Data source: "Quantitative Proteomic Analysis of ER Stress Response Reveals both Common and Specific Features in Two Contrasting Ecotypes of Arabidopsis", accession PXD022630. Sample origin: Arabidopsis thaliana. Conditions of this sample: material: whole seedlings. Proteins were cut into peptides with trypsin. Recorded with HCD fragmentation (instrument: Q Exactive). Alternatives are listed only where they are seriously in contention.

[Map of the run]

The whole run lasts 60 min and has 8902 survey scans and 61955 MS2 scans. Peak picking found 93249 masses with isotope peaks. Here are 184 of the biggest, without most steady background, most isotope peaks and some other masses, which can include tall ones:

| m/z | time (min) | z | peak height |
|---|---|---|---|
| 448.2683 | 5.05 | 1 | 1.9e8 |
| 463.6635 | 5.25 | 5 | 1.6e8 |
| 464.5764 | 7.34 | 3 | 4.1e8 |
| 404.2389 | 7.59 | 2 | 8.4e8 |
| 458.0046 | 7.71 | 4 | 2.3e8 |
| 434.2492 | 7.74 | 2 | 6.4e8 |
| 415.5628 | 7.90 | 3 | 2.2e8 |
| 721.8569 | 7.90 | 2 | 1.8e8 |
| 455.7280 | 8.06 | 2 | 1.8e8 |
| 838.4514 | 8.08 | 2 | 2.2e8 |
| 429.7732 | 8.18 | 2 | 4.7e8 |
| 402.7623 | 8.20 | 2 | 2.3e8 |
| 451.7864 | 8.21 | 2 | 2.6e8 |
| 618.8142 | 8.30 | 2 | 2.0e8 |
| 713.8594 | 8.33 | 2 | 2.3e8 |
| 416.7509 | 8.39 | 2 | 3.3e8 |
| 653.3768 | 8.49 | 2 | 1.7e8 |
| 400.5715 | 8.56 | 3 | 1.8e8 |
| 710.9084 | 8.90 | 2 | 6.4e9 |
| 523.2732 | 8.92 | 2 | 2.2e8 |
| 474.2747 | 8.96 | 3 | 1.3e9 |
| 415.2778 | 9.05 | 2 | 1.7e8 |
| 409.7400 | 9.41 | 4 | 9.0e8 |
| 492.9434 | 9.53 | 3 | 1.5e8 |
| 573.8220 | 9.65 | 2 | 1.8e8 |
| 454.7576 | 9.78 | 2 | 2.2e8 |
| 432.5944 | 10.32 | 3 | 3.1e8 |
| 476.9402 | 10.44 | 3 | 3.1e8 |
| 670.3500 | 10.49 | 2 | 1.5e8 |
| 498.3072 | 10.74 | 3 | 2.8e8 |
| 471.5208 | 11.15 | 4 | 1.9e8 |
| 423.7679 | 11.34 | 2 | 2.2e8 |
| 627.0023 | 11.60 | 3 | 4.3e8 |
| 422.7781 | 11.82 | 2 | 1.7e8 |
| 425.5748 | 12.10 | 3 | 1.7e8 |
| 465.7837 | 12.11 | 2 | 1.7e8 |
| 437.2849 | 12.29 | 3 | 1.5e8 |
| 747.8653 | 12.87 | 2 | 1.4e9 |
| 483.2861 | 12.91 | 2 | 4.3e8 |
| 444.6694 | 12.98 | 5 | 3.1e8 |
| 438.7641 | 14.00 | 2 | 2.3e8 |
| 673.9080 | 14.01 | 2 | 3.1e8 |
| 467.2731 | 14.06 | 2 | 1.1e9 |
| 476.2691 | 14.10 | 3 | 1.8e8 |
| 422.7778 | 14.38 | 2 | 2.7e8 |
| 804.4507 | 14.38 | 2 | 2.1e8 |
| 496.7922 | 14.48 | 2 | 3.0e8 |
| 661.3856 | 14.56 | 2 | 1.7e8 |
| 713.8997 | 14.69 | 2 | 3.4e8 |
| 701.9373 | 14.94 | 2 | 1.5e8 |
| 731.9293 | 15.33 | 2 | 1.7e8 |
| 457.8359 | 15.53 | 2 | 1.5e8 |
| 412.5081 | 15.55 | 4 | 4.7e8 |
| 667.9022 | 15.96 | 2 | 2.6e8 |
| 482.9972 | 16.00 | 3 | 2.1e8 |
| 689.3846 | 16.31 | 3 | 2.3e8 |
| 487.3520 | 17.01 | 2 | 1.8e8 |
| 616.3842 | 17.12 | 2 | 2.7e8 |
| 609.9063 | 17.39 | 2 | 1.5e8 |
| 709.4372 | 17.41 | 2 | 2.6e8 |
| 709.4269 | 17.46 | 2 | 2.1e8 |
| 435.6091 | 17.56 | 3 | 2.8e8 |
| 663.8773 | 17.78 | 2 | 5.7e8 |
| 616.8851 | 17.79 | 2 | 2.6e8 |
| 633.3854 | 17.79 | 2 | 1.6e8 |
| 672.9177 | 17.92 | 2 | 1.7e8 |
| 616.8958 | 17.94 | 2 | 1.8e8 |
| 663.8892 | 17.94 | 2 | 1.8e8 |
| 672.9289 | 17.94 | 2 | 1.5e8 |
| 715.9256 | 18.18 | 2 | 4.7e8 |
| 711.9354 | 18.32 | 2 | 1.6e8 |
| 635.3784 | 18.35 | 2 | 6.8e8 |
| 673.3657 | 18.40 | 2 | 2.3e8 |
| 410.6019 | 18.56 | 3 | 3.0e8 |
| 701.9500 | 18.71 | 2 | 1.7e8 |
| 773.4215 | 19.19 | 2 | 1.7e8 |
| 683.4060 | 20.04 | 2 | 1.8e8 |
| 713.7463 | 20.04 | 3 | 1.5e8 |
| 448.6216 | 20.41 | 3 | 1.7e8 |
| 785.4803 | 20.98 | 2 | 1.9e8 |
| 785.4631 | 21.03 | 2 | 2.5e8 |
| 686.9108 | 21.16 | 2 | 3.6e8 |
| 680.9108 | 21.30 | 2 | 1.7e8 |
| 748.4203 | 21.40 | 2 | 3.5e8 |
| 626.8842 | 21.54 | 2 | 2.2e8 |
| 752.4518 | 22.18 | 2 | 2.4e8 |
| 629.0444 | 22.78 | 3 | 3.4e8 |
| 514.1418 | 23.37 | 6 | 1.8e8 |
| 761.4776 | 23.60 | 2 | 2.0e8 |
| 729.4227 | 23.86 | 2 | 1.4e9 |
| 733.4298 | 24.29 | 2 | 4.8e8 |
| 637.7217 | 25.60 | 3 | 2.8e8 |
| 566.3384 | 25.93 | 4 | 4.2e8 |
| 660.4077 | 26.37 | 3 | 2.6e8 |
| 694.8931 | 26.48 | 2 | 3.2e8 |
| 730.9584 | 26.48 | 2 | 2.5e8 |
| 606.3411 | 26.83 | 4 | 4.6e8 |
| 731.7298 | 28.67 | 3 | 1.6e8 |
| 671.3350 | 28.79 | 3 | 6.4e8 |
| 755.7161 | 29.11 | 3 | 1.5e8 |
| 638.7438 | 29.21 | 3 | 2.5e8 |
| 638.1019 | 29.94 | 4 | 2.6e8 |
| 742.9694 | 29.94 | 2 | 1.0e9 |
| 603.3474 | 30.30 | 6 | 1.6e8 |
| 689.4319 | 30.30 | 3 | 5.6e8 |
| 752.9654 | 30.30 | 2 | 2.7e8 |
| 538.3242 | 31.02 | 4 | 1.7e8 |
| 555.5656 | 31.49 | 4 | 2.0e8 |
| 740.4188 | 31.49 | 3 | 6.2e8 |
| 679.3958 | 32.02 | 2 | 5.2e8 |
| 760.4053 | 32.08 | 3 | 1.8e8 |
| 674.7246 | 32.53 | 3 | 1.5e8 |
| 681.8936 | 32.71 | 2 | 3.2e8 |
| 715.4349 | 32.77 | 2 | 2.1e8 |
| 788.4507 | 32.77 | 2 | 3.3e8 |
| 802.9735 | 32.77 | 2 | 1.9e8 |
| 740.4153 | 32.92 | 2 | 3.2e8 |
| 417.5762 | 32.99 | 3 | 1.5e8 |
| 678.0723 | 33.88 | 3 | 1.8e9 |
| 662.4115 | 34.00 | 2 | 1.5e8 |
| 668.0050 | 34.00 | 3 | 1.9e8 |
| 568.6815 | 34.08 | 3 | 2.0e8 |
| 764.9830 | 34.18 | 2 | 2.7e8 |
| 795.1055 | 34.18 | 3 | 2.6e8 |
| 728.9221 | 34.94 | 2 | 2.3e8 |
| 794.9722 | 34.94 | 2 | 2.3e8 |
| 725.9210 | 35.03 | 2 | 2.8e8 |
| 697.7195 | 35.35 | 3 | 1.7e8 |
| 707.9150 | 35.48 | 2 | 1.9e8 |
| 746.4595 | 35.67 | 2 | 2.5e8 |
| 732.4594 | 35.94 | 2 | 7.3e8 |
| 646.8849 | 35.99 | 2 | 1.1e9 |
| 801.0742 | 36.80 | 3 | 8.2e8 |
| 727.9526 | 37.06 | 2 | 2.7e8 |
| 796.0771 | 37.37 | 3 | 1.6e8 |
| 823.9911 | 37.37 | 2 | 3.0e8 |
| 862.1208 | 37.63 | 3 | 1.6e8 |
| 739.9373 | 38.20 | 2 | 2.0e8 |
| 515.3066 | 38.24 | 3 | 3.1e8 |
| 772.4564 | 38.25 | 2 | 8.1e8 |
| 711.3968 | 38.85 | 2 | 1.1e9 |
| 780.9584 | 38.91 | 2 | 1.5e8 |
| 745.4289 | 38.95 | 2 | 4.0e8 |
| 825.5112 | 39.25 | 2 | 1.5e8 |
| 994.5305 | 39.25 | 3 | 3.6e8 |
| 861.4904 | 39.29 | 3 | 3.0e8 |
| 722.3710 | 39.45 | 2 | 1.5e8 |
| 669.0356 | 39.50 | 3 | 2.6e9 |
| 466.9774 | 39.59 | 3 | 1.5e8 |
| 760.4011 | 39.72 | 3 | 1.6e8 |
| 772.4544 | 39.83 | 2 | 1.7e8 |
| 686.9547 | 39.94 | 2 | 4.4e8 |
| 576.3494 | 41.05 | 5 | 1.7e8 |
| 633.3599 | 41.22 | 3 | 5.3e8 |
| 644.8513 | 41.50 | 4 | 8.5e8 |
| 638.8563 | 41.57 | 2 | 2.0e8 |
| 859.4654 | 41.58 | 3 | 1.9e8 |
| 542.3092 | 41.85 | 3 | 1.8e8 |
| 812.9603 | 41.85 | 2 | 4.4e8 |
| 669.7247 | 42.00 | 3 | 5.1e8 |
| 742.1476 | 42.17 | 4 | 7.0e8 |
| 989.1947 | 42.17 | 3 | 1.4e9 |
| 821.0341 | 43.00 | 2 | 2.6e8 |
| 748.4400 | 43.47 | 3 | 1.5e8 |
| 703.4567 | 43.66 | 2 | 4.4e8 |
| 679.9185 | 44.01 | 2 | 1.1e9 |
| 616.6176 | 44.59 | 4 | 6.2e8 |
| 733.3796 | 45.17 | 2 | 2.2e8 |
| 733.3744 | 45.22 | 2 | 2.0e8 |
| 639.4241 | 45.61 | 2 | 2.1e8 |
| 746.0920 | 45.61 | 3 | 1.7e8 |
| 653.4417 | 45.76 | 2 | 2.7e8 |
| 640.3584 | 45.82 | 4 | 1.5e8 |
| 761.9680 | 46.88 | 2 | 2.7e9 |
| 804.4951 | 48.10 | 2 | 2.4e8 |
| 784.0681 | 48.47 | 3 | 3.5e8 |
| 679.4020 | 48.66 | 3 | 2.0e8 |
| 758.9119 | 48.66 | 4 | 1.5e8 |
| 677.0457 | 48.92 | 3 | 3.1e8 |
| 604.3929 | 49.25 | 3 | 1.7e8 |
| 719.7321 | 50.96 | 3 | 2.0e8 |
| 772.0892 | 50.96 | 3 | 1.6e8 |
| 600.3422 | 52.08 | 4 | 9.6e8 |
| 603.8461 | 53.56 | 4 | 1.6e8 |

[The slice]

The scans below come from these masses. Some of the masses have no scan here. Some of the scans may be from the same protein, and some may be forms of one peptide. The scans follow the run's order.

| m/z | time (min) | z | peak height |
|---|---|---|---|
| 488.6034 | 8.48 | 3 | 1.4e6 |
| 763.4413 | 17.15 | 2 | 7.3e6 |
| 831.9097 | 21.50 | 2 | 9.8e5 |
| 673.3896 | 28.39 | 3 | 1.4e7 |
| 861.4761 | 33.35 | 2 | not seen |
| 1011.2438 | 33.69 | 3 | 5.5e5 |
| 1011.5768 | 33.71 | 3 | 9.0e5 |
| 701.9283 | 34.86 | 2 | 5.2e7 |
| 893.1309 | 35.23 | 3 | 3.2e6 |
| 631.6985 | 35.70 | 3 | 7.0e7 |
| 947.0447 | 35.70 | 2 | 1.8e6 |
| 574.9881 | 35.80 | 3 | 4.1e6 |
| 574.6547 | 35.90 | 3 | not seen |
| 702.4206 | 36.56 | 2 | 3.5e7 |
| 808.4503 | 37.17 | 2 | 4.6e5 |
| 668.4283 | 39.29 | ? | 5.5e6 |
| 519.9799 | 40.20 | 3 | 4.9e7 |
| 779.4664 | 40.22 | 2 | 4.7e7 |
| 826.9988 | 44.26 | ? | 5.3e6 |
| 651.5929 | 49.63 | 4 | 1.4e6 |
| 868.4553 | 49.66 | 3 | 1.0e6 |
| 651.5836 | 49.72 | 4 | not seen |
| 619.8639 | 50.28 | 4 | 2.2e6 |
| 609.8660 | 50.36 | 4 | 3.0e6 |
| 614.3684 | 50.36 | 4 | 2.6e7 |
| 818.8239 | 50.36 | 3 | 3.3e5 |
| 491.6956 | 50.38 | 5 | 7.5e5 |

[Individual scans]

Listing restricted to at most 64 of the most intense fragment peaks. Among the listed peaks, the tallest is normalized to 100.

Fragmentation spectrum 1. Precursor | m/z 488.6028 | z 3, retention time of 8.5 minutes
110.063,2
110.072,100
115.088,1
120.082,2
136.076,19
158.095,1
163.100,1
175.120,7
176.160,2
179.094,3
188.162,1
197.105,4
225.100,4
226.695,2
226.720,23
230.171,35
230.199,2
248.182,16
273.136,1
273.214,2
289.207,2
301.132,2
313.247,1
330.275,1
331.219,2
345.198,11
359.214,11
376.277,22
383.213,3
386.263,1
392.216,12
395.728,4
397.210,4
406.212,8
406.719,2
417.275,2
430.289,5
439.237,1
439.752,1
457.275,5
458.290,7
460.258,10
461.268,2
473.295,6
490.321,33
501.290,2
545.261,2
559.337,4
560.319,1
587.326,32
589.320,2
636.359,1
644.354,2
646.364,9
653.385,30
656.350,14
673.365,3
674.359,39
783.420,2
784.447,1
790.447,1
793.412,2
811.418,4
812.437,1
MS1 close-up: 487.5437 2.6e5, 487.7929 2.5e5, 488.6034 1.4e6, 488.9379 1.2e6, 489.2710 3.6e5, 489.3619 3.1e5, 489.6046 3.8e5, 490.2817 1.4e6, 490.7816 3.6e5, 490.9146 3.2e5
Best match: (tmt)-DIESHYNK(tmt)
ID confidence: 90%
Protein: Monosaccharide-sensing protein 1 (MSSP1, Q96290)
Explained peaks: 110.072 [Imm-H], 136.076 [Imm-Y], 197.105 [int SH-CO], 225.100 [int SH], 230.171 [intact tag], 273.136 [int HY-CO], 301.132 [int HY], 345.198 [b1], 376.277 [y1], 395.728 [y4(2+)], 397.210 [b5-H2O(2+)], 406.212 [b5(2+)], 406.719 [b5(2+) isotope], 430.289 [a2], 439.237 [y5(2+)], 458.290 [b2], 473.295 [y2-NH3], 490.321 [y2], 559.337 [a3], 587.326 [b3], 636.359 [y3-NH3], 646.364 [a4], 653.385 [y3], 656.350 [b4-H2O], 674.359 [b4], 783.420 [a5], 790.447 [y4], 793.412 [b5-H2O], 811.418 [b5]

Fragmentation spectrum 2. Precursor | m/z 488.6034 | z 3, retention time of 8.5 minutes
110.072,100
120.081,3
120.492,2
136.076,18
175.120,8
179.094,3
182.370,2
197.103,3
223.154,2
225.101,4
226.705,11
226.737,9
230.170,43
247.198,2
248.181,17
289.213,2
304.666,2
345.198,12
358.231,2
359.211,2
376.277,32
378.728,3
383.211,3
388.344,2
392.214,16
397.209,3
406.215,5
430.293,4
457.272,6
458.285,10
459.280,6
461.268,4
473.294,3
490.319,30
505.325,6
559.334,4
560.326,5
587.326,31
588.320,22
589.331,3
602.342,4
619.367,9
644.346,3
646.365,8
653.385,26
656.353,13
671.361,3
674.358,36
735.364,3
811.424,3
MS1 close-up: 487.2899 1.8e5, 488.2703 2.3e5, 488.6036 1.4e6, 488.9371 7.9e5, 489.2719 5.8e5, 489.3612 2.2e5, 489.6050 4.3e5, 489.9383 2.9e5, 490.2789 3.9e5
Same precursor as scan 1 and at about the same time. Recurring here: scan 1's b2, b3, b4, b5, b5(2+), y1, y2 and y3.
Best match: (tmt)-DIESHYNK(tmt)
ID confidence: 99%
Protein: Monosaccharide-sensing protein 1 (MSSP1, Q96290)
Explained peaks: 110.072 [Imm-H], 136.076 [Imm-Y], 197.103 [int SH-CO], 225.101 [int SH], 230.170 [intact tag], 345.198 [b1], 376.277 [y1], 397.209 [b5-H2O(2+)], 406.215 [b5(2+)], 430.293 [a2], 458.285 [b2], 473.294 [y2-NH3], 490.319 [y2], 559.334 [a3], 587.326 [b3], 588.320 [b3 isotope], 589.331 [b3 2nd isotope], 646.365 [a4], 653.385 [y3], 656.353 [b4-H2O], 674.358 [b4], 811.424 [b5]

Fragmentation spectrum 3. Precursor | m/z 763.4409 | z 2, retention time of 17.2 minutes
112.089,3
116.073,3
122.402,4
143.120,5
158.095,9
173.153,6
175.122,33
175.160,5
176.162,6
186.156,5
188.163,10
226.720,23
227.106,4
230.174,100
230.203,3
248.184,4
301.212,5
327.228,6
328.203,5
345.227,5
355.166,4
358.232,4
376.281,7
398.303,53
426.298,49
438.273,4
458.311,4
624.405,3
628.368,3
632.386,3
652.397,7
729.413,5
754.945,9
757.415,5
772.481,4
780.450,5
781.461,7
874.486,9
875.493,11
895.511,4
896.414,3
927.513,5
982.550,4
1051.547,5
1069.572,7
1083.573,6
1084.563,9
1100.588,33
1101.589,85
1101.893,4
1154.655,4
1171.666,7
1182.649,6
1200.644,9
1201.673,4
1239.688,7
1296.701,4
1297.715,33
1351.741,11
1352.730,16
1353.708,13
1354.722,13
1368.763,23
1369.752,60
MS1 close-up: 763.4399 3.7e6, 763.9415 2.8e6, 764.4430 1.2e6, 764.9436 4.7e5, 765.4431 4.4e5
Best match: (tmt)-PVPEQNSSLGLR
ID confidence: 99%
Protein: Monosaccharide-sensing protein 1 (MSSP1, Q96290)
Explained peaks: 112.089 [Imm-R-NH3], 158.095 [y1-NH3], 175.122 [y1], 230.174 [intact tag], 327.228 [b1], 328.203 [y3-NH3], 345.227 [y3], 355.166 [int PEQ], 398.303 [a2], 426.298 [b2], 458.311 [y4], 624.405 [a4], 632.386 [y6], 652.397 [b4], 780.450 [b5], 874.486 [y8], 1051.547 [b8-NH3], 1083.573 [y10-NH3], 1100.588 [y10]

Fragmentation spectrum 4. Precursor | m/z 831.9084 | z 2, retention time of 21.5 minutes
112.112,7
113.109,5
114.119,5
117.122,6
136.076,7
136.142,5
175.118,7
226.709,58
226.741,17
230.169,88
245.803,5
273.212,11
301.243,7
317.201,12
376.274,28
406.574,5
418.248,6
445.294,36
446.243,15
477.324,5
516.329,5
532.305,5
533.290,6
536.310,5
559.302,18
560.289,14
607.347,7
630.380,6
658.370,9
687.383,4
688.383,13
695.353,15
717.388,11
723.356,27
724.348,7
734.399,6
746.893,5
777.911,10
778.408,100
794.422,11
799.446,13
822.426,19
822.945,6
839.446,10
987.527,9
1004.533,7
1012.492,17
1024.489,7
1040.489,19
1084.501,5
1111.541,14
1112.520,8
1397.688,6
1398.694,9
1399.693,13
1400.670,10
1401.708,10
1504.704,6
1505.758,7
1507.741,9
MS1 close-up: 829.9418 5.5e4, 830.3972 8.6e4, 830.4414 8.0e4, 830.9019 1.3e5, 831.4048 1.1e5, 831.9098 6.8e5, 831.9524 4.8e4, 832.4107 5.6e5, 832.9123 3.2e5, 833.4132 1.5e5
Best match: unidentified

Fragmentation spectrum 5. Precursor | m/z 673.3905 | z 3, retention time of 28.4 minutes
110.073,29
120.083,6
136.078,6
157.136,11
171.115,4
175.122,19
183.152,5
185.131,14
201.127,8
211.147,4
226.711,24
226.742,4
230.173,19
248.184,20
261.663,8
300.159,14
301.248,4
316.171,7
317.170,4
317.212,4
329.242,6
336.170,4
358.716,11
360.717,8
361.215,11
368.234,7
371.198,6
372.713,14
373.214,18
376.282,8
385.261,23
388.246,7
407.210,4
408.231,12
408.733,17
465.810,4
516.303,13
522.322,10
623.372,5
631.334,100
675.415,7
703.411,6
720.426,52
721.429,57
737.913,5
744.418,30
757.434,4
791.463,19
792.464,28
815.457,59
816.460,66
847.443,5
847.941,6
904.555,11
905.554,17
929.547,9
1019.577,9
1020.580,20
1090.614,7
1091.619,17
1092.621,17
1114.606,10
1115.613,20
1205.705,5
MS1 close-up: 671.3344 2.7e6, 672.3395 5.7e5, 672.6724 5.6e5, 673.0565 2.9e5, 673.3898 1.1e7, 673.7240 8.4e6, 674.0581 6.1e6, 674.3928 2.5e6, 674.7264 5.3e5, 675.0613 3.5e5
Best match: (tmt)-SAQDIALADLAPTHPIR
ID confidence: 99%
Protein: 14-3-3-like protein GF14 nu (GRF7, Q96300) (or a close relative)
Explained peaks: 110.073 [Imm-H], 157.136 [int IA-CO], 175.122 [y1], 183.152 [int PI-CO], 185.131 [int IA], 211.147 [int PI], 230.173 [intact tag], 261.663 [y4(2+)], 300.159 [int DIA], 336.170 [int PTH], 360.717 [y6(2+)], 368.234 [y3-NH3], 371.198 [int ALAD], 385.261 [y3], 388.246 [b2], 407.210 [int APTH], 516.303 [b3], 522.322 [y4], 623.372 [y5], 631.334 [b4], 720.426 [y6], 744.418 [b5], 791.463 [y7], 815.457 [b6], 904.555 [y8], 1019.577 [y9], 1090.614 [y10], 1114.606 [b9]

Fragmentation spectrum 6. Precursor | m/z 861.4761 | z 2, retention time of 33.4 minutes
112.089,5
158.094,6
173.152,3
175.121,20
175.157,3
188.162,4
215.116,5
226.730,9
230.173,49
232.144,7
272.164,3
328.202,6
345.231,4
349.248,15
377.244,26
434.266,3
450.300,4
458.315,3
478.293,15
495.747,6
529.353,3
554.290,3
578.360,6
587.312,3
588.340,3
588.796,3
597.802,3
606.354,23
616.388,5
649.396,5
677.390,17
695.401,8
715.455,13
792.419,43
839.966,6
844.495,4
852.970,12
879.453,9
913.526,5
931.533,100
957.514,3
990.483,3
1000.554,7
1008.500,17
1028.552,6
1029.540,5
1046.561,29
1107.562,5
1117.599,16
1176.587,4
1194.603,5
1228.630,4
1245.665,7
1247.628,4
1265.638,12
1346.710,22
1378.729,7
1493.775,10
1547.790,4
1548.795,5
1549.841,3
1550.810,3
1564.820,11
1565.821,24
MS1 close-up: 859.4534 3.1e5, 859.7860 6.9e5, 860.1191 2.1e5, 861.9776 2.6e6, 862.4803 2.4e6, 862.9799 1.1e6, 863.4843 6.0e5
Best match: (tmt)-FTQANSEVSALLGR
ID confidence: 90%
Protein: ATP synthase subunit beta-1, mitochondrial (At5g08670, P83483) (or a close relative)
Explained peaks: 112.089 [Imm-R-NH3], 158.094 [y1-NH3], 175.121 [y1], 215.116 [y2-NH3], 230.173 [intact tag], 232.144 [y2], 272.164 [int SAL], 328.202 [y3-NH3], 345.231 [y3], 349.248 [a1], 377.244 [b1], 450.300 [a2], 458.315 [y4], 478.293 [b2], 529.353 [y5], 578.360 [a3], 588.340 [b3-H2O], 606.354 [b3], 616.388 [y6], 649.396 [a4], 677.390 [b4], 715.455 [y7], 844.495 [y8], 852.970 [precursor-NH3(2+)], 913.526 [y9-H2O], 931.533 [y9], 990.483 [b7-NH3], 1028.552 [y10-NH3], 1029.540 [y10-NH3 isotope], 1176.587 [b9-NH3], 1247.628 [b10-NH3]

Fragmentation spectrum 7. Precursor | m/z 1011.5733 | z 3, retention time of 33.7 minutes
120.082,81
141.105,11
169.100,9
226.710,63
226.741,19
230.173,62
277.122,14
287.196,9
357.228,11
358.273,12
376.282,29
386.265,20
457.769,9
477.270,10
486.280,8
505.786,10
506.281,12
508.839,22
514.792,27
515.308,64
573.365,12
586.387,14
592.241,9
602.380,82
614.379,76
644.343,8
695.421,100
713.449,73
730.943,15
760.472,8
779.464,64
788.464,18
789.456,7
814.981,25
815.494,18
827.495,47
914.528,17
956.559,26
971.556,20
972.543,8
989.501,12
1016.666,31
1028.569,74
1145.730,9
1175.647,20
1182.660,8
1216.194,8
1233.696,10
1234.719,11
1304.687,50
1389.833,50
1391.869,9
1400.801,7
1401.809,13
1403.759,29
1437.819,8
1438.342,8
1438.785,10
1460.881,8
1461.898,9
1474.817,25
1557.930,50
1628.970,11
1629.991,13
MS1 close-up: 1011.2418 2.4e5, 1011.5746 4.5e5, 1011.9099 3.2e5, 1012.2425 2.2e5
Best match: (tmt)-GVEVVNSGGFEVAPAPFEGK(tmt)PEK(tmt) as its M+1 isotope
ID confidence: 99%
Protein: Proton pump-interactor 1 (PPI1, O23144)
Explained peaks: 120.082 [Imm-F], 141.105 [int AP-CO], 169.100 [int AP], 230.173 [intact tag], 277.122 [int FE], 287.196 [b1], 358.273 [a2], 376.282 [y1], 386.265 [b2], 508.839 [y5(2+)], 515.308 [b3], 573.365 [y6(2+)], 586.387 [a4], 602.380 [y3], 614.379 [b4], 695.421 [y8(2+)], 713.449 [b5], 730.943 [y9(2+)], 779.464 [y10(2+)], 788.464 [int PFEGK(tmt)], 789.456 [int PFEGK(tmt) isotope], 814.981 [y11(2+)], 815.494 [y11(2+) isotope], 827.495 [b6], 914.528 [b7], 971.556 [b8], 972.543 [b8 isotope], 1016.666 [y5], 1028.569 [b9], 1175.647 [b10], 1304.687 [b11], 1389.833 [y8], 1403.759 [b12], 1460.881 [y9], 1461.898 [y9 isotope], 1474.817 [b13], 1557.930 [y10], 1628.970 [y11], 1629.991 [y11 isotope]

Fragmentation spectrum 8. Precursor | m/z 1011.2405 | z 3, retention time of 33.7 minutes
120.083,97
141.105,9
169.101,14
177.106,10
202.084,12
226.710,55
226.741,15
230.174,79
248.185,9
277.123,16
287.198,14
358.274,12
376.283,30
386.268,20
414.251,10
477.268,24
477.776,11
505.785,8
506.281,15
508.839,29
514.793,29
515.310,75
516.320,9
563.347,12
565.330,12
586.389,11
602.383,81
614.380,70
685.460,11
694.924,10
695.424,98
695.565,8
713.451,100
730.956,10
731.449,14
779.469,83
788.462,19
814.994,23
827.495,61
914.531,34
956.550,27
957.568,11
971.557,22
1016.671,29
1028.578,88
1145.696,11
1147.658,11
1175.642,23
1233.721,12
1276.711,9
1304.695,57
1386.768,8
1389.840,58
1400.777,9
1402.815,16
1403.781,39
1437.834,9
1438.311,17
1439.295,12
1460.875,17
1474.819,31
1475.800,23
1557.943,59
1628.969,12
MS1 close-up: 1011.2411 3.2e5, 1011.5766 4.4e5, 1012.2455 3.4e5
Best match: (tmt)-GVEVVNSGGFEVAPAPFEGK(tmt)PEK(tmt)
ID confidence: 99%
Protein: Proton pump-interactor 1 (PPI1, O23144)
Explained peaks: 120.083 [Imm-F], 141.105 [int AP-CO], 169.101 [int AP], 202.084 [int NS], 230.174 [intact tag], 277.123 [int FE], 287.198 [b1], 358.274 [a2], 376.283 [y1], 386.268 [b2], 508.839 [y5(2+)], 515.310 [b3], 516.320 [b3 isotope], 586.389 [a4], 602.383 [y3], 614.380 [b4], 685.460 [a5], 695.424 [y8(2+)], 713.451 [b5], 779.469 [y10(2+)], 788.462 [int PFEGK(tmt)], 814.994 [y11(2+)], 827.495 [b6], 914.531 [b7], 971.557 [b8], 1016.671 [y5], 1028.578 [b9], 1147.658 [a10], 1175.642 [b10], 1276.711 [a11], 1304.695 [b11], 1389.840 [y8], 1403.781 [b12], 1460.875 [y9], 1474.819 [b13], 1475.800 [b13 isotope], 1557.943 [y10], 1628.969 [y11]

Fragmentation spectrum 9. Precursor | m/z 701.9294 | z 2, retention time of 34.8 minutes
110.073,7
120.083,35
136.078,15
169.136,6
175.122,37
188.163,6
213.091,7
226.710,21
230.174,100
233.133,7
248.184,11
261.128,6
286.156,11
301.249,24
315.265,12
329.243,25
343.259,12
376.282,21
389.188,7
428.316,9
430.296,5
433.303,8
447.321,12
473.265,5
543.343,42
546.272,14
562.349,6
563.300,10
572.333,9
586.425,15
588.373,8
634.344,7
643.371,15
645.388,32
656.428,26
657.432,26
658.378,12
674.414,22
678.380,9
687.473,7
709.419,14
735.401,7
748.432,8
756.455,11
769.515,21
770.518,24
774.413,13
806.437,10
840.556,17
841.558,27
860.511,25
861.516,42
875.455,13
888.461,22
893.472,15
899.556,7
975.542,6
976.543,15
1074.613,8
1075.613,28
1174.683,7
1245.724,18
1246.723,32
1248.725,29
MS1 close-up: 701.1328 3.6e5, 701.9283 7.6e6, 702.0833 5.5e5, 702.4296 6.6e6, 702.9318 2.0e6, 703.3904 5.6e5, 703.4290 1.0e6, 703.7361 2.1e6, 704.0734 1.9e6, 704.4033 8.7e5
Best match: (tmt)-VVDLLAPYQR
ID confidence: 99%
Protein: ATP synthase subunit beta-1, mitochondrial (At5g08670, P83483) (or a close relative)
Explained peaks: 136.078 [Imm-Y], 175.122 [y1], 230.174 [intact tag], 286.156 [y2-NH3], 301.249 [a1], 329.243 [b1], 389.188 [int PYQ], 428.316 [b2], 543.343 [b3], 546.272 [y4-NH3], 563.300 [y4], 634.344 [y5], 656.428 [b4], 769.515 [b5], 840.556 [b6], 860.511 [y7], 975.542 [y8], 1074.613 [y9]

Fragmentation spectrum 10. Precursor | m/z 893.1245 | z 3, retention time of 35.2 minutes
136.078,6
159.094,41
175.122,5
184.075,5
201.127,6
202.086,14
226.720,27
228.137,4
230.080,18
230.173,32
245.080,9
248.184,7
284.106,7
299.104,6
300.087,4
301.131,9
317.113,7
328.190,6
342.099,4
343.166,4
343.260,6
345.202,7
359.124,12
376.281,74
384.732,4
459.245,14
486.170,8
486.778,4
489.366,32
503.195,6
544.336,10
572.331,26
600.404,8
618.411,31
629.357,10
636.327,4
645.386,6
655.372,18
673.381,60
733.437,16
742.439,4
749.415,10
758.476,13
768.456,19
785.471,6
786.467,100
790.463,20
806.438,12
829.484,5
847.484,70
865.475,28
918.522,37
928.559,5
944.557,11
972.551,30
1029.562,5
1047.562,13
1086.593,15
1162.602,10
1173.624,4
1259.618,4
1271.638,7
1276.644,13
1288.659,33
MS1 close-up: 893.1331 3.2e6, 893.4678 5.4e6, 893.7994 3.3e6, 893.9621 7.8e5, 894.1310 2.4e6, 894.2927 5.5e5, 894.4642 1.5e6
Best match: (tmt)-DNLTLWNSDINDEAGGDEIK(tmt)
ID confidence: 99%
Protein: 14-3-3-like protein GF14 nu (GRF7, Q96300)
Explained peaks: 159.094 [Imm-W], 184.075 [int NS-H2O], 202.086 [int NS], 228.137 [int NL], 230.080 [int ND], 230.173 [intact tag], 245.080 [int DE], 299.104 [int NSD-H2O], 301.131 [int WN], 317.113 [int NSD], 343.166 [int DIN], 345.202 [b1], 359.124 [int NDE], 376.281 [y1], 459.245 [b2], 489.366 [y2], 503.195 [int WNSD], 544.336 [a3], 572.331 [b3], 600.404 [y3-H2O], 618.411 [y3], 645.386 [a4], 655.372 [b4-H2O], 673.381 [b4], 733.437 [y4], 758.476 [a5], 768.456 [b5-H2O], 786.467 [b5], 790.463 [y5], 847.484 [y6], 918.522 [y7], 944.557 [a6], 972.551 [b6], 1029.562 [y8-H2O], 1047.562 [y8], 1086.593 [b7], 1162.602 [y9], 1173.624 [b8], 1259.618 [y10-NH3], 1271.638 [b9-NH3], 1276.644 [y10], 1288.659 [b9]

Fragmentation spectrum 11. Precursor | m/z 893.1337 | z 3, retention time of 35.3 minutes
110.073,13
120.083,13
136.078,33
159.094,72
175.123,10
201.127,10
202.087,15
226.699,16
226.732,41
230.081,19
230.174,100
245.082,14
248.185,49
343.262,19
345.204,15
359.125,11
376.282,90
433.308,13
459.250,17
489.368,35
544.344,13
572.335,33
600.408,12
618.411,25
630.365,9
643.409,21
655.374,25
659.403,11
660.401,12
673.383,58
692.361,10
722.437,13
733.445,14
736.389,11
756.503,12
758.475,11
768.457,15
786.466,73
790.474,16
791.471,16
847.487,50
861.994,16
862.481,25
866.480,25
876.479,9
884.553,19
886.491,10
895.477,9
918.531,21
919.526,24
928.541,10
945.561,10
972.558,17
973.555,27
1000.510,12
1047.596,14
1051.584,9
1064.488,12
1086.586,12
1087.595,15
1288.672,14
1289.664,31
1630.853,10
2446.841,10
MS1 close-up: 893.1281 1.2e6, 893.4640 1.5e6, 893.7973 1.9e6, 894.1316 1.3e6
The same precursor as scan 10 and at about the same time. Shared peaks include that scan's b9, y1, y2, y3, y4, y5, y6 and y7.
Best match: (tmt)-DNLTLWNSDINDEAGGDEIK(tmt)
ID confidence: 99%
Protein: 14-3-3-like protein GF14 nu (GRF7, Q96300)
Explained peaks: 159.094 [Imm-W], 202.087 [int NS], 230.081 [int ND], 230.174 [intact tag], 245.082 [int DE], 345.204 [b1], 359.125 [int NDE], 376.282 [y1], 459.250 [b2], 489.368 [y2], 544.344 [a3], 572.335 [b3], 600.408 [y3-H2O], 618.411 [y3], 655.374 [b4-H2O], 673.383 [b4], 733.445 [y4], 758.475 [a5], 768.457 [b5-H2O], 786.466 [b5], 790.474 [y5], 791.471 [y5 isotope], 847.487 [y6], 918.531 [y7], 972.558 [b6], 1086.586 [b7], 1087.595 [b7 isotope], 1288.672 [b9], 1630.853 [b12]

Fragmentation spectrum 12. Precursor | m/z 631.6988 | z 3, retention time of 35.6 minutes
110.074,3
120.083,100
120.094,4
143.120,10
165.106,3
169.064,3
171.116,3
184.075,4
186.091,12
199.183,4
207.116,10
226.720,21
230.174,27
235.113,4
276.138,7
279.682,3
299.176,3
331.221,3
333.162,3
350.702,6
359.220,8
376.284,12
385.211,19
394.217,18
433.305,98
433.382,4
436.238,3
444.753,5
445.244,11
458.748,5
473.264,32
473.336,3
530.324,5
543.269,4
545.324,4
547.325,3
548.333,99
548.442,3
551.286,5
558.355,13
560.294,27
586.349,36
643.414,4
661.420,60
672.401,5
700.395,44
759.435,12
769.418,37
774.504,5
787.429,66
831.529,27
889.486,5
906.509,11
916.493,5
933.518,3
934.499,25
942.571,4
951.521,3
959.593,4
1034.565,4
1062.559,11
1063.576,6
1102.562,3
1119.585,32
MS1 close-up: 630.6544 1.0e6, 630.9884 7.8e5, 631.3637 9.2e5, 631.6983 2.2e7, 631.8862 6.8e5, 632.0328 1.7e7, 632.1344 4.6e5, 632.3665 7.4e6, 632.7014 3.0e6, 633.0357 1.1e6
Best match: (tmt)-ENINSFQGLLDGK(tmt)
ID confidence: 99%
Protein: ATP synthase subunit beta-1, mitochondrial (At5g08670, P83483) (or a close relative)
Explained peaks: 120.083 [Imm-F], 143.120 [int GL-CO], 171.116 [int GL], 186.091 [int QG], 207.116 [int SF-CO], 230.174 [intact tag], 235.113 [int SF], 276.138 [int FQ], 299.176 [int QGL], 333.162 [int FQG], 359.220 [b1], 376.284 [y1], 433.305 [y2], 473.264 [b2], 530.324 [y3-H2O], 545.324 [y8-NH3(2+)], 548.333 [y3], 558.355 [a3], 586.349 [b3], 643.414 [y4-H2O], 661.420 [y4], 672.401 [a4], 700.395 [b4], 759.435 [a5], 769.418 [b5-H2O], 774.504 [y5], 787.429 [b5], 831.529 [y6], 906.509 [a6], 916.493 [b6-H2O], 934.499 [b6], 942.571 [y7-NH3], 959.593 [y7], 1034.565 [a7], 1062.559 [b7], 1063.576 [b7 isotope], 1102.562 [b8-NH3], 1119.585 [b8]

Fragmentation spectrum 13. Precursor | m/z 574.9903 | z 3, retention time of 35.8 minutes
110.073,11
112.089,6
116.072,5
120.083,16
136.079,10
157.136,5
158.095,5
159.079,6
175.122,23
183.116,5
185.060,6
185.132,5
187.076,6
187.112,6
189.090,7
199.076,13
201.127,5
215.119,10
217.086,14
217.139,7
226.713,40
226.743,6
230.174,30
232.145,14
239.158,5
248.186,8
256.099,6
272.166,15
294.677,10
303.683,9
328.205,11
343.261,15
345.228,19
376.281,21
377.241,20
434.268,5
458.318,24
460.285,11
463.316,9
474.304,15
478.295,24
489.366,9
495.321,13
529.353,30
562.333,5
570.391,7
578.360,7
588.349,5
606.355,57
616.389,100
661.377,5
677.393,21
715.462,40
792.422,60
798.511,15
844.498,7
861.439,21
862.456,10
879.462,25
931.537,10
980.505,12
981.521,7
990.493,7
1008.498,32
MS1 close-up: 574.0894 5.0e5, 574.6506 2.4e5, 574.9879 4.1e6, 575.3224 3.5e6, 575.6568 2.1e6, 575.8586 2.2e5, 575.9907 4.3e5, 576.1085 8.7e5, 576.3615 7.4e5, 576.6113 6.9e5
Against scan 6, the neutral mass is about 1.01 Da heavier. The peaks in common include that scan's y2, y3, y4, y5, y6, y7, y8 and y9.
Best match: (tmt)-FTQAN(deam)SEVSALLGR
ID confidence: 99%
Protein: ATP synthase subunit beta-1, mitochondrial (At5g08670, P83483) (or a close relative)
Explained peaks: 112.089 [Imm-R-NH3], 120.083 [Imm-F], 157.136 [int AL-CO], 158.095 [y1-NH3], 159.079 [int SA], 175.122 [y1], 185.132 [int AL], 187.076 [int AN(deam)], 187.112 [int VS], 189.090 [int SE-CO], 199.076 [int SE-H2O], 215.119 [y2-NH3], 217.086 [int SE], 230.174 [intact tag], 232.145 [y2], 272.166 [int SAL], 328.205 [y3-NH3], 345.228 [y3], 377.241 [b1], 458.318 [y4], 460.285 [b2-H2O], 478.295 [b2], 529.353 [y5], 578.360 [a3], 588.349 [b3-H2O], 606.355 [b3], 616.389 [y6], 677.393 [b4], 715.462 [y7], 792.422 [b5], 844.498 [y8], 861.439 [b6-H2O], 862.456 [b6-H2O isotope], 879.462 [b6], 931.537 [y9], 980.505 [a7], 981.521 [a7 isotope], 990.493 [b7-H2O], 1008.498 [b7]

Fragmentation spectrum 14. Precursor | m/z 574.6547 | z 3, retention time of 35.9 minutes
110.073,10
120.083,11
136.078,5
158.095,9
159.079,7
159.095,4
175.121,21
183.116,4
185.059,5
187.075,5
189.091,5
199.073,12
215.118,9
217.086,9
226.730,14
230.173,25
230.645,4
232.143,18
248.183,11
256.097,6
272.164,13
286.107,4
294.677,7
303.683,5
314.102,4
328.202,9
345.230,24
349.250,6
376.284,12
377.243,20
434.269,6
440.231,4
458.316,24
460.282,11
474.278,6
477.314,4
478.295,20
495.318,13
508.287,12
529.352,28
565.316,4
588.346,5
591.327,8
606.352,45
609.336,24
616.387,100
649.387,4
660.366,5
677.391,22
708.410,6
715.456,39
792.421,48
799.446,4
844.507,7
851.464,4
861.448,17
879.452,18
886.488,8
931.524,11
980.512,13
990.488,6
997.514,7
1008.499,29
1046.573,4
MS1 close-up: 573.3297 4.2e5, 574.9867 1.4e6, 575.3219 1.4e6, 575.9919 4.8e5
Same neutral mass as scan 6, in a different charge state, but 3 min later. Recurring here: that scan's y2, y3, y4, y5, y6, y7, y8 and y9.
Best match: (tmt)-FTQANSEVSALLGR
ID confidence: 99%
Protein: ATP synthase subunit beta-1, mitochondrial (At5g08670, P83483) (or a close relative)
Explained peaks: 120.083 [Imm-F], 158.095 [y1-NH3], 159.079 [int SA], 175.121 [y1], 189.091 [int SE-CO], 199.073 [int SE-H2O], 215.118 [y2-NH3], 217.086 [int SE], 230.173 [intact tag], 232.143 [y2], 272.164 [int SAL], 328.202 [y3-NH3], 345.230 [y3], 349.250 [a1], 377.243 [b1], 458.316 [y4], 460.282 [b2-H2O], 478.295 [b2], 529.352 [y5], 588.346 [b3-H2O], 606.352 [b3], 616.387 [y6], 649.387 [a4], 660.366 [b4-NH3], 677.391 [b4], 715.456 [y7], 844.507 [y8], 861.448 [b6-NH3], 931.524 [y9], 990.488 [b7-NH3]

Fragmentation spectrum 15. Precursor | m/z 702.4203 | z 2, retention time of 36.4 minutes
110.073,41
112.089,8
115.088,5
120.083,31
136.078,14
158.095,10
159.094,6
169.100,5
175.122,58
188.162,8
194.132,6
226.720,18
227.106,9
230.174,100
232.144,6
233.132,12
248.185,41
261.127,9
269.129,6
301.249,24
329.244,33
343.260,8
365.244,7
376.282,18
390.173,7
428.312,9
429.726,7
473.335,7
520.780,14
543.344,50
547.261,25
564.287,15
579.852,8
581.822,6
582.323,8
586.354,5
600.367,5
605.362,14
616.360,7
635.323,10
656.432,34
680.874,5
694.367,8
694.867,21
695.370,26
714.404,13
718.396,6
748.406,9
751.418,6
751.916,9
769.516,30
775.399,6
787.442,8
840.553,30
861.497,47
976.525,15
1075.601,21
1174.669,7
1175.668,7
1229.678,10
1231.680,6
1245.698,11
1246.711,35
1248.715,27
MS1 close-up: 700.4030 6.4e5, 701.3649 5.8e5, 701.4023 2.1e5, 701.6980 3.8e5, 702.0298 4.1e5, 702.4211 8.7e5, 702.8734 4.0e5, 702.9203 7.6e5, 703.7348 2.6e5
Against scan 9, this peptide measures about 0.98 Da heavier. Shared peaks include that scan's b1, b2, b3, b4, b5, b6 and y1. Moved by the same mass: scan 9's y4 to 564.287, y5 to 635.323, y7 to 861.497, y8 to 976.525, y9 to 1075.601.
Best match: (tmt)-VVDLLAPYQ(deam)R
ID confidence: 98%
Protein: ATP synthase subunit beta-1, mitochondrial (At5g08670, P83483) (or a close relative)
Explained peaks: 112.089 [Imm-R-NH3], 136.078 [Imm-Y], 158.095 [y1-NH3], 169.100 [int AP], 175.122 [y1], 230.174 [intact tag], 233.132 [int PY-CO], 261.127 [int PY], 301.249 [a1], 329.244 [b1], 390.173 [int PYQ(deam)], 428.312 [b2], 543.344 [b3], 547.261 [y4-NH3], 564.287 [y4], 635.323 [y5], 656.432 [b4], 748.406 [y6], 769.516 [b5], 840.553 [b6], 861.497 [y7], 976.525 [y8], 1075.601 [y9]

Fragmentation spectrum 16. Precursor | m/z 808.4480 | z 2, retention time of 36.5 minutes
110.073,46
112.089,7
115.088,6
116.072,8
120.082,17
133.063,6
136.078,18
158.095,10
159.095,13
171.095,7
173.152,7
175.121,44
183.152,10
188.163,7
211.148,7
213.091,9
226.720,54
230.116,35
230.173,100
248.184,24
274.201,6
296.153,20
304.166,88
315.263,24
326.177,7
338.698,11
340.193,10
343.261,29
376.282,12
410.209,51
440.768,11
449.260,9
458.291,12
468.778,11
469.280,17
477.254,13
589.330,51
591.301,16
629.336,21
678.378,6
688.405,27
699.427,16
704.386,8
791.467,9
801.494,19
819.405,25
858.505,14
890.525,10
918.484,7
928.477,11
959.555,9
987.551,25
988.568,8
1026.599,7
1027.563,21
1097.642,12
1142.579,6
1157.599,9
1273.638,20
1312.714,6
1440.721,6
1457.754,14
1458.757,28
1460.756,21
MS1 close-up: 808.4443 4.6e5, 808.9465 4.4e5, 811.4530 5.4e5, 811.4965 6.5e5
Best match: (tmt)-IMN(deam)VLGEPIDER
ID confidence: 99%
Protein: ATP synthase subunit beta-1, mitochondrial (At5g08670, P83483) (or a close relative)
Explained peaks: 112.089 [Imm-R-NH3], 158.095 [y1-NH3], 175.121 [y1], 230.173 [intact tag], 304.166 [y2], 315.263 [a1], 326.177 [int PID], 340.193 [int EPI], 343.261 [b1], 589.330 [b3], 629.336 [y5], 688.405 [b4], 801.494 [b5], 858.505 [b6], 928.477 [y8], 959.555 [a7], 987.551 [b7], 988.568 [b7 isotope], 1027.563 [y9], 1142.579 [y10], 1273.638 [y11], 1312.714 [b10]

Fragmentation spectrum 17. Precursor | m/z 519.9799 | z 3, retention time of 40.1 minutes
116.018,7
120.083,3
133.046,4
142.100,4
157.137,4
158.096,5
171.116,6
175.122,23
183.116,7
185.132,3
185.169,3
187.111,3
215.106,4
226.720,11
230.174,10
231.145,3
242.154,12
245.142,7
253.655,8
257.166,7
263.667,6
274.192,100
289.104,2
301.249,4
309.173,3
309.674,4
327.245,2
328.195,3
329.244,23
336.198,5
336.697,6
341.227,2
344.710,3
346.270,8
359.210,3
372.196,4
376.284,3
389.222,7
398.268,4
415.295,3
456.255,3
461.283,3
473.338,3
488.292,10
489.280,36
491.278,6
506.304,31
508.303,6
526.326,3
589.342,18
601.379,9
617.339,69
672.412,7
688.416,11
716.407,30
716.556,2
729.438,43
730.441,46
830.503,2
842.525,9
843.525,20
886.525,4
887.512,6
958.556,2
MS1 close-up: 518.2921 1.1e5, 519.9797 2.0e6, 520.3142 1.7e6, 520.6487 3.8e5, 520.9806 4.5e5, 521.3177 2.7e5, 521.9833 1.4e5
Best match: (tmt)-VC(cam)QVIGAIVDVR
ID confidence: 99%
Protein: ATP synthase subunit beta-1, mitochondrial (At5g08670, P83483) (or a close relative)
Explained peaks: 133.046 [Imm-C(cam)], 157.137 [int AI-CO], 158.096 [y1-NH3], 171.116 [int IG], 175.122 [y1], 185.132 [int AI], 187.111 [int VD-CO], 215.106 [int VD], 230.174 [intact tag], 242.154 [int IGA], 257.166 [y2-NH3], 274.192 [y2], 289.104 [int C(cam)Q], 301.249 [a1], 328.195 [y6-NH3(2+)], 329.244 [b1], 341.227 [int QVI], 372.196 [y3-NH3], 389.222 [y3], 461.283 [a2], 488.292 [y4], 489.280 [b2], 526.326 [y10-H2O(2+)], 589.342 [a3], 601.379 [y5], 617.339 [b3], 672.412 [y6], 688.416 [a4], 716.407 [b4], 729.438 [y7], 842.525 [y8], 886.525 [b6]

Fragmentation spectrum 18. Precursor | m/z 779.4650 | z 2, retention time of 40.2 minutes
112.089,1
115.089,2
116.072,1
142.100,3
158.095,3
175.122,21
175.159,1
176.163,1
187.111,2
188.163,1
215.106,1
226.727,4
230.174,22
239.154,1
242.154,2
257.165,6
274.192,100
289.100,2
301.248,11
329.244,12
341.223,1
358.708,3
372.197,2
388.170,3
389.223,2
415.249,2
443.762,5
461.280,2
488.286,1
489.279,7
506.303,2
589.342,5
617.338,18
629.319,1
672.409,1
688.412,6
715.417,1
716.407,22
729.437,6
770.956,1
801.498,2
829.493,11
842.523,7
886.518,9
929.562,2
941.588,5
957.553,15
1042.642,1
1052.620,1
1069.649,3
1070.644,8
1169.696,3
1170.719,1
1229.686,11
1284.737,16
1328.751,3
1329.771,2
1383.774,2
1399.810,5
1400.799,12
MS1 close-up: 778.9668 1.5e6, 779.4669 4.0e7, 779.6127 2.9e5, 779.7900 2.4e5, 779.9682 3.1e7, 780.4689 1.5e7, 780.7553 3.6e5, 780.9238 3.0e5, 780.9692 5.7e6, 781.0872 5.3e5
Same neutral mass as scan 17, in a different charge state and at about the same time. Recurring here: that scan's b6, y1, y2, y3, y4, y6, y7 and y8.
Best match: (tmt)-VC(cam)QVIGAIVDVR
ID confidence: 99%
Protein: ATP synthase subunit beta-1, mitochondrial (At5g08670, P83483) (or a close relative)
Explained peaks: 112.089 [Imm-R-NH3], 158.095 [y1-NH3], 175.122 [y1], 187.111 [int VD-CO], 215.106 [int VD], 230.174 [intact tag], 242.154 [int IGA], 257.165 [y2-NH3], 274.192 [y2], 289.100 [int C(cam)Q], 301.248 [a1], 329.244 [b1], 341.223 [int QVI], 372.197 [y3-NH3], 388.170 [int C(cam)QV], 389.223 [y3], 461.280 [a2], 488.286 [y4], 489.279 [b2], 589.342 [a3], 617.338 [b3], 672.409 [y6], 688.412 [a4], 716.407 [b4], 729.437 [y7], 770.956 [precursor-NH3(2+)], 801.498 [a5], 829.493 [b5], 842.523 [y8], 886.518 [b6], 929.562 [a7], 941.588 [y9], 957.553 [b7], 1042.642 [a8], 1052.620 [b8-H2O], 1069.649 [y10], 1070.644 [b8], 1229.686 [y11], 1284.737 [b10]

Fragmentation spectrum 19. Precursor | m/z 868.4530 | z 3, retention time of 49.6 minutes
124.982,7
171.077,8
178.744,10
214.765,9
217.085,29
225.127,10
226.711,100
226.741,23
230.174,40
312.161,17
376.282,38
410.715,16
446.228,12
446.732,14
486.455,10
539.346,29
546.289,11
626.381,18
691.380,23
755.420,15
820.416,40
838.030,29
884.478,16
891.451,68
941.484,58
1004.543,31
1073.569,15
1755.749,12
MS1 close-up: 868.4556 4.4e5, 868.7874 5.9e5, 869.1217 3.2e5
Best match: (tmt)-QAFDEAISELDTLGEESYK(tmt)
ID confidence: 99%
Protein: 14-3-3-like protein GF14 nu (GRF7, Q96300) (or a close relative)
Explained peaks: 217.085 [int SE], 230.174 [intact tag], 376.282 [y1], 539.346 [y2], 626.381 [y3], 691.380 [b4], 755.420 [y4], 820.416 [b5], 884.478 [y5], 891.451 [b6], 941.484 [y6], 1004.543 [b7], 1073.569 [b8-H2O]

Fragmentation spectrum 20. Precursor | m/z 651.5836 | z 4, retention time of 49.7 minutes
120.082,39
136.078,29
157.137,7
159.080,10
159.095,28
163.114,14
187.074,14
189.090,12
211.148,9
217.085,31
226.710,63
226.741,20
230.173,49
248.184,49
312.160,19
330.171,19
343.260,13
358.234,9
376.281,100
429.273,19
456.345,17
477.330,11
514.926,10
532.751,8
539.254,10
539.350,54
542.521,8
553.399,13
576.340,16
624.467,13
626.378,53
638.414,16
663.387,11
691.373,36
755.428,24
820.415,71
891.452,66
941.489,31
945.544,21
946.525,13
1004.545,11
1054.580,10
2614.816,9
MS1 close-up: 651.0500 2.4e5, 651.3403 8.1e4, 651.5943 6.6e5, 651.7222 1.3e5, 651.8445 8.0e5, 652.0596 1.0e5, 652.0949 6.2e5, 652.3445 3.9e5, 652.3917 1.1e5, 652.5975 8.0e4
The same neutral mass as scan 19, in a different charge state and at about the same time. Shared peaks include that scan's b5, b6, b7, y1, y2, y3, y4 and y6.
Best match: (tmt)-QAFDEAISELDTLGEESYK(tmt)
ID confidence: 90%
Protein: 14-3-3-like protein GF14 nu (GRF7, Q96300) (or a close relative)
Explained peaks: 120.082 [Imm-F], 136.078 [Imm-Y], 159.080 [int GE-CO], 187.074 [int GE], 189.090 [int SE-CO], 217.085 [int SE], 230.173 [intact tag], 312.160 [int ISE-H2O], 330.171 [int ISE], 358.234 [b1], 376.281 [y1], 429.273 [b2], 539.350 [y2], 576.340 [b3], 626.378 [y3], 691.373 [b4], 755.428 [y4], 820.415 [b5], 891.452 [b6], 941.489 [y6], 1004.545 [b7], 1054.580 [y7]

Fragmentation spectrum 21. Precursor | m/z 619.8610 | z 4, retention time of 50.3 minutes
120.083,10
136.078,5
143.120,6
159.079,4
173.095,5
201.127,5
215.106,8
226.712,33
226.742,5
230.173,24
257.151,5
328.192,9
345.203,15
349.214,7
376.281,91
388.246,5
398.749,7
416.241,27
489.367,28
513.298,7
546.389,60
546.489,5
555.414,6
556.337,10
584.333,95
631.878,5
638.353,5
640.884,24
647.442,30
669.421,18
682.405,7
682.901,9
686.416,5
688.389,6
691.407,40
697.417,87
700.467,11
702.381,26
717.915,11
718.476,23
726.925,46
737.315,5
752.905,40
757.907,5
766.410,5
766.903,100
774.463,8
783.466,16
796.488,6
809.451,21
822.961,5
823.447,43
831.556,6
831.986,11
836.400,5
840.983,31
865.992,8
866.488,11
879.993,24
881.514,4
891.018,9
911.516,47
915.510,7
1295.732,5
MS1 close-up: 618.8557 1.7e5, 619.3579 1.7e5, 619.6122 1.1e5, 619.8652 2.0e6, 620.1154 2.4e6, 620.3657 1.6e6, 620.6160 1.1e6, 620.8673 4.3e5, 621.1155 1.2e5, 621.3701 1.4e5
Best match: (tmt)-DAPALVDLATGQEILATGIK(tmt), carrying a sodium ion in place of a proton (+21.982 Da) at an undetermined site
ID confidence: 90%
Protein: ATP synthase subunit beta-1, mitochondrial (At5g08670, P83483) (or a close relative)
Explained peaks: 159.079 [int TG], 173.095 [int AT], 215.106 [int VD], 230.173 [intact tag], 328.192 [int LVD], 345.203 [b1], 376.281 [y1], 388.246 [a2], 416.241 [b2], 489.367 [y2], 513.298 [b3], 546.389 [y3], 556.337 [a4], 584.333 [b4], 631.878 [y10-H2O(2+)], 640.884 [y10(2+)], 647.442 [y4], 669.421 [a5], 682.405 [y11-H2O(2+)], 682.901 [y11-H2O(2+) isotope], 691.407 [y11(2+)], 697.417 [b5], 700.467 [y5-H2O], 717.915 [y12-H2O(2+)], 718.476 [y5], 726.925 [y12(2+)], 774.463 [y13-H2O(2+)], 783.466 [y13(2+)], 796.488 [b6], 831.556 [y6], 840.983 [y14(2+)], 881.514 [y15-H2O(2+)], 911.516 [b7]

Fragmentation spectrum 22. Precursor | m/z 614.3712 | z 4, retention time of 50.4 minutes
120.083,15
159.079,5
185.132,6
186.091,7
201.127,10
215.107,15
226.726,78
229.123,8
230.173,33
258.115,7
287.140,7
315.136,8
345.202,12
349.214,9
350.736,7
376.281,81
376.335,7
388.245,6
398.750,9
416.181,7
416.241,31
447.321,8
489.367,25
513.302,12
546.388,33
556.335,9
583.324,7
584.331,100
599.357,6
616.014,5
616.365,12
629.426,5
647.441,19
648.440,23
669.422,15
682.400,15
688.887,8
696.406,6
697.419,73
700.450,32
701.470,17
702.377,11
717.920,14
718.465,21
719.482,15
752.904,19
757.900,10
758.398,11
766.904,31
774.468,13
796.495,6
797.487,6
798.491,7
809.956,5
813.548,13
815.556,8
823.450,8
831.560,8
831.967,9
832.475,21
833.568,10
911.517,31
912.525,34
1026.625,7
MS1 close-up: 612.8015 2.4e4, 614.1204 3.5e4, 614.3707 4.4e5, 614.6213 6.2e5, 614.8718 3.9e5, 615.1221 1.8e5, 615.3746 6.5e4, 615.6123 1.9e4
Relative to scan 21, this peptide measures about 21.96 Da lighter. Shared peaks include that scan's b5, b6, b7, y1, y2, y3, y4 and y6.
Best match: (tmt)-DAPALVDLATGQEILATGIK(tmt)
ID confidence: 99%
Protein: ATP synthase subunit beta-1, mitochondrial (At5g08670, P83483) (or a close relative)
Explained peaks: 159.079 [int TG], 185.132 [int AL], 186.091 [int GQ], 201.127 [int DL-CO], 215.107 [int VD], 229.123 [int DL], 230.173 [intact tag], 258.115 [int QE], 287.140 [int TGQ], 315.136 [int GQE], 345.202 [b1], 350.736 [y5-H2O(2+)], 376.281 [y1], 388.245 [a2], 416.181 [int TGQE], 416.241 [b2], 489.367 [y2], 546.388 [y3], 556.335 [a4], 584.331 [b4], 629.426 [y4-H2O], 647.441 [y4], 669.422 [a5], 697.419 [b5], 796.495 [b6], 797.487 [b6 isotope], 813.548 [y6-H2O], 831.560 [y6], 911.517 [b7], 912.525 [b7 isotope]

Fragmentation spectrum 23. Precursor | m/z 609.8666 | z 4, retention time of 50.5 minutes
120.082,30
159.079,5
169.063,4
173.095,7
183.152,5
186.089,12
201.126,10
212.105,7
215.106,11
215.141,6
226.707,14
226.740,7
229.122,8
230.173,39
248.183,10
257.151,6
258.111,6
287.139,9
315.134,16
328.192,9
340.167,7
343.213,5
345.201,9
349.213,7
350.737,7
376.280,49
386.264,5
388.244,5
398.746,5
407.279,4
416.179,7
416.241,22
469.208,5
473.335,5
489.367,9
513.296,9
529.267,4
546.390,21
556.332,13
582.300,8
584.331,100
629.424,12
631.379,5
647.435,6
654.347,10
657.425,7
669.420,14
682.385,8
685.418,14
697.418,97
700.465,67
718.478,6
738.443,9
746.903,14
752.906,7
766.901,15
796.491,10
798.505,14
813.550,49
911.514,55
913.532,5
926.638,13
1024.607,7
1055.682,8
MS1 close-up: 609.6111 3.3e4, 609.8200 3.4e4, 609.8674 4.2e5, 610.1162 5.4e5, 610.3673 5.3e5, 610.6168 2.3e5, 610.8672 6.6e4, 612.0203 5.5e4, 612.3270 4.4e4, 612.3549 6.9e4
Best match: unknown

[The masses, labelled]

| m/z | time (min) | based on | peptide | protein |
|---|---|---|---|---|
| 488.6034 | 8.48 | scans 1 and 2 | (tmt)-DIESHYNK(tmt) | MSSP1 |
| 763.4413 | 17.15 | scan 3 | (tmt)-PVPEQNSSLGLR | MSSP1 |
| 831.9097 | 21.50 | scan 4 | unlabelled | - |
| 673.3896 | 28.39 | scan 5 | (tmt)-SAQDIALADLAPTHPIR | GRF7 (or a close relative) |
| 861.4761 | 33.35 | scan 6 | (tmt)-FTQANSEVSALLGR | At5g08670 (or a close relative) |
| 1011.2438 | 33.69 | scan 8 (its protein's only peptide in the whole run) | (tmt)-GVEVVNSGGFEVAPAPFEGK(tmt)PEK(tmt) | PPI1 (rests on one peptide) |
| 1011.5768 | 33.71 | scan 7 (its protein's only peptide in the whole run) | (tmt)-GVEVVNSGGFEVAPAPFEGK(tmt)PEK(tmt) as its M+1 isotope | PPI1 (rests on one peptide) |
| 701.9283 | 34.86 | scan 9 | (tmt)-VVDLLAPYQR | At5g08670 (or a close relative) |
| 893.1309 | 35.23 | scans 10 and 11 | (tmt)-DNLTLWNSDINDEAGGDEIK(tmt) | GRF7 |
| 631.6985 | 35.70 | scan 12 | (tmt)-ENINSFQGLLDGK(tmt) | At5g08670 (or a close relative) |
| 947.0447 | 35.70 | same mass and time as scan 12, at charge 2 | (tmt)-ENINSFQGLLDGK(tmt) | At5g08670 (or a close relative) |
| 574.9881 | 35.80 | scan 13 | (tmt)-FTQAN(deam)SEVSALLGR | At5g08670 (or a close relative) |
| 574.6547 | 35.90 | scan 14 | (tmt)-FTQANSEVSALLGR | At5g08670 (or a close relative) |
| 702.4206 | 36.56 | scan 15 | (tmt)-VVDLLAPYQ(deam)R | At5g08670 (or a close relative) |
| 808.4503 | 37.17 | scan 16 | (tmt)-IMN(deam)VLGEPIDER | At5g08670 (or a close relative) |
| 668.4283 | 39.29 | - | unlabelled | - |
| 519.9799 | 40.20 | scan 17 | (tmt)-VC(cam)QVIGAIVDVR | At5g08670 (or a close relative) |
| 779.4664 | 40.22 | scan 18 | (tmt)-VC(cam)QVIGAIVDVR | At5g08670 (or a close relative) |
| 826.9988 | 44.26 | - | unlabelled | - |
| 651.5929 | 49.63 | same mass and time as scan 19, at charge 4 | (tmt)-QAFDEAISELDTLGEESYK(tmt) | GRF7 (or a close relative) |
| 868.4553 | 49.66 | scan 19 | (tmt)-QAFDEAISELDTLGEESYK(tmt) | GRF7 (or a close relative) |
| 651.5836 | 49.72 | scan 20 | (tmt)-QAFDEAISELDTLGEESYK(tmt) | GRF7 (or a close relative) |
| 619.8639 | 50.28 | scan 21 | (tmt)-DAPALVDLATGQEILATGIK(tmt), carrying a sodium ion in place of a proton (+21.982 Da) at an undetermined site | At5g08670 (or a close relative) |
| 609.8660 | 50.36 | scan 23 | unlabelled | - |
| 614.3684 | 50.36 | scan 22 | (tmt)-DAPALVDLATGQEILATGIK(tmt) | At5g08670 (or a close relative) |
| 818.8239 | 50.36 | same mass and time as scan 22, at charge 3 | (tmt)-DAPALVDLATGQEILATGIK(tmt) | At5g08670 (or a close relative) |
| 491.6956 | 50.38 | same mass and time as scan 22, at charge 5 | (tmt)-DAPALVDLATGQEILATGIK(tmt) | At5g08670 (or a close relative) |

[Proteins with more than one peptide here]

- Scans 1, 2 and 3: 2 peptides of Monosaccharide-sensing protein 1 (MSSP1, Q96290). These scans cover residues 271-282 and 346-353 of its 734 residues.
- Scans 5, 10, 11, 19 and 20: 3 peptides of 14-3-3-like protein GF14 nu (GRF7, Q96300). These scans cover residues 157-173, 200-218 and 229-248 of its 265 residues. 2 of the peptides could also come from a close relative.
- Scans 6, 9, 12, 13, 14, 15, 16, 17, 18, 21 and 22: 6 peptides of ATP synthase subunit beta-1, mitochondrial (At5g08670, P83483). These scans cover residues 86-97, 169-180, 194-223, 338-351 and 513-525 of its 556 residues. Each could also come from a close relative.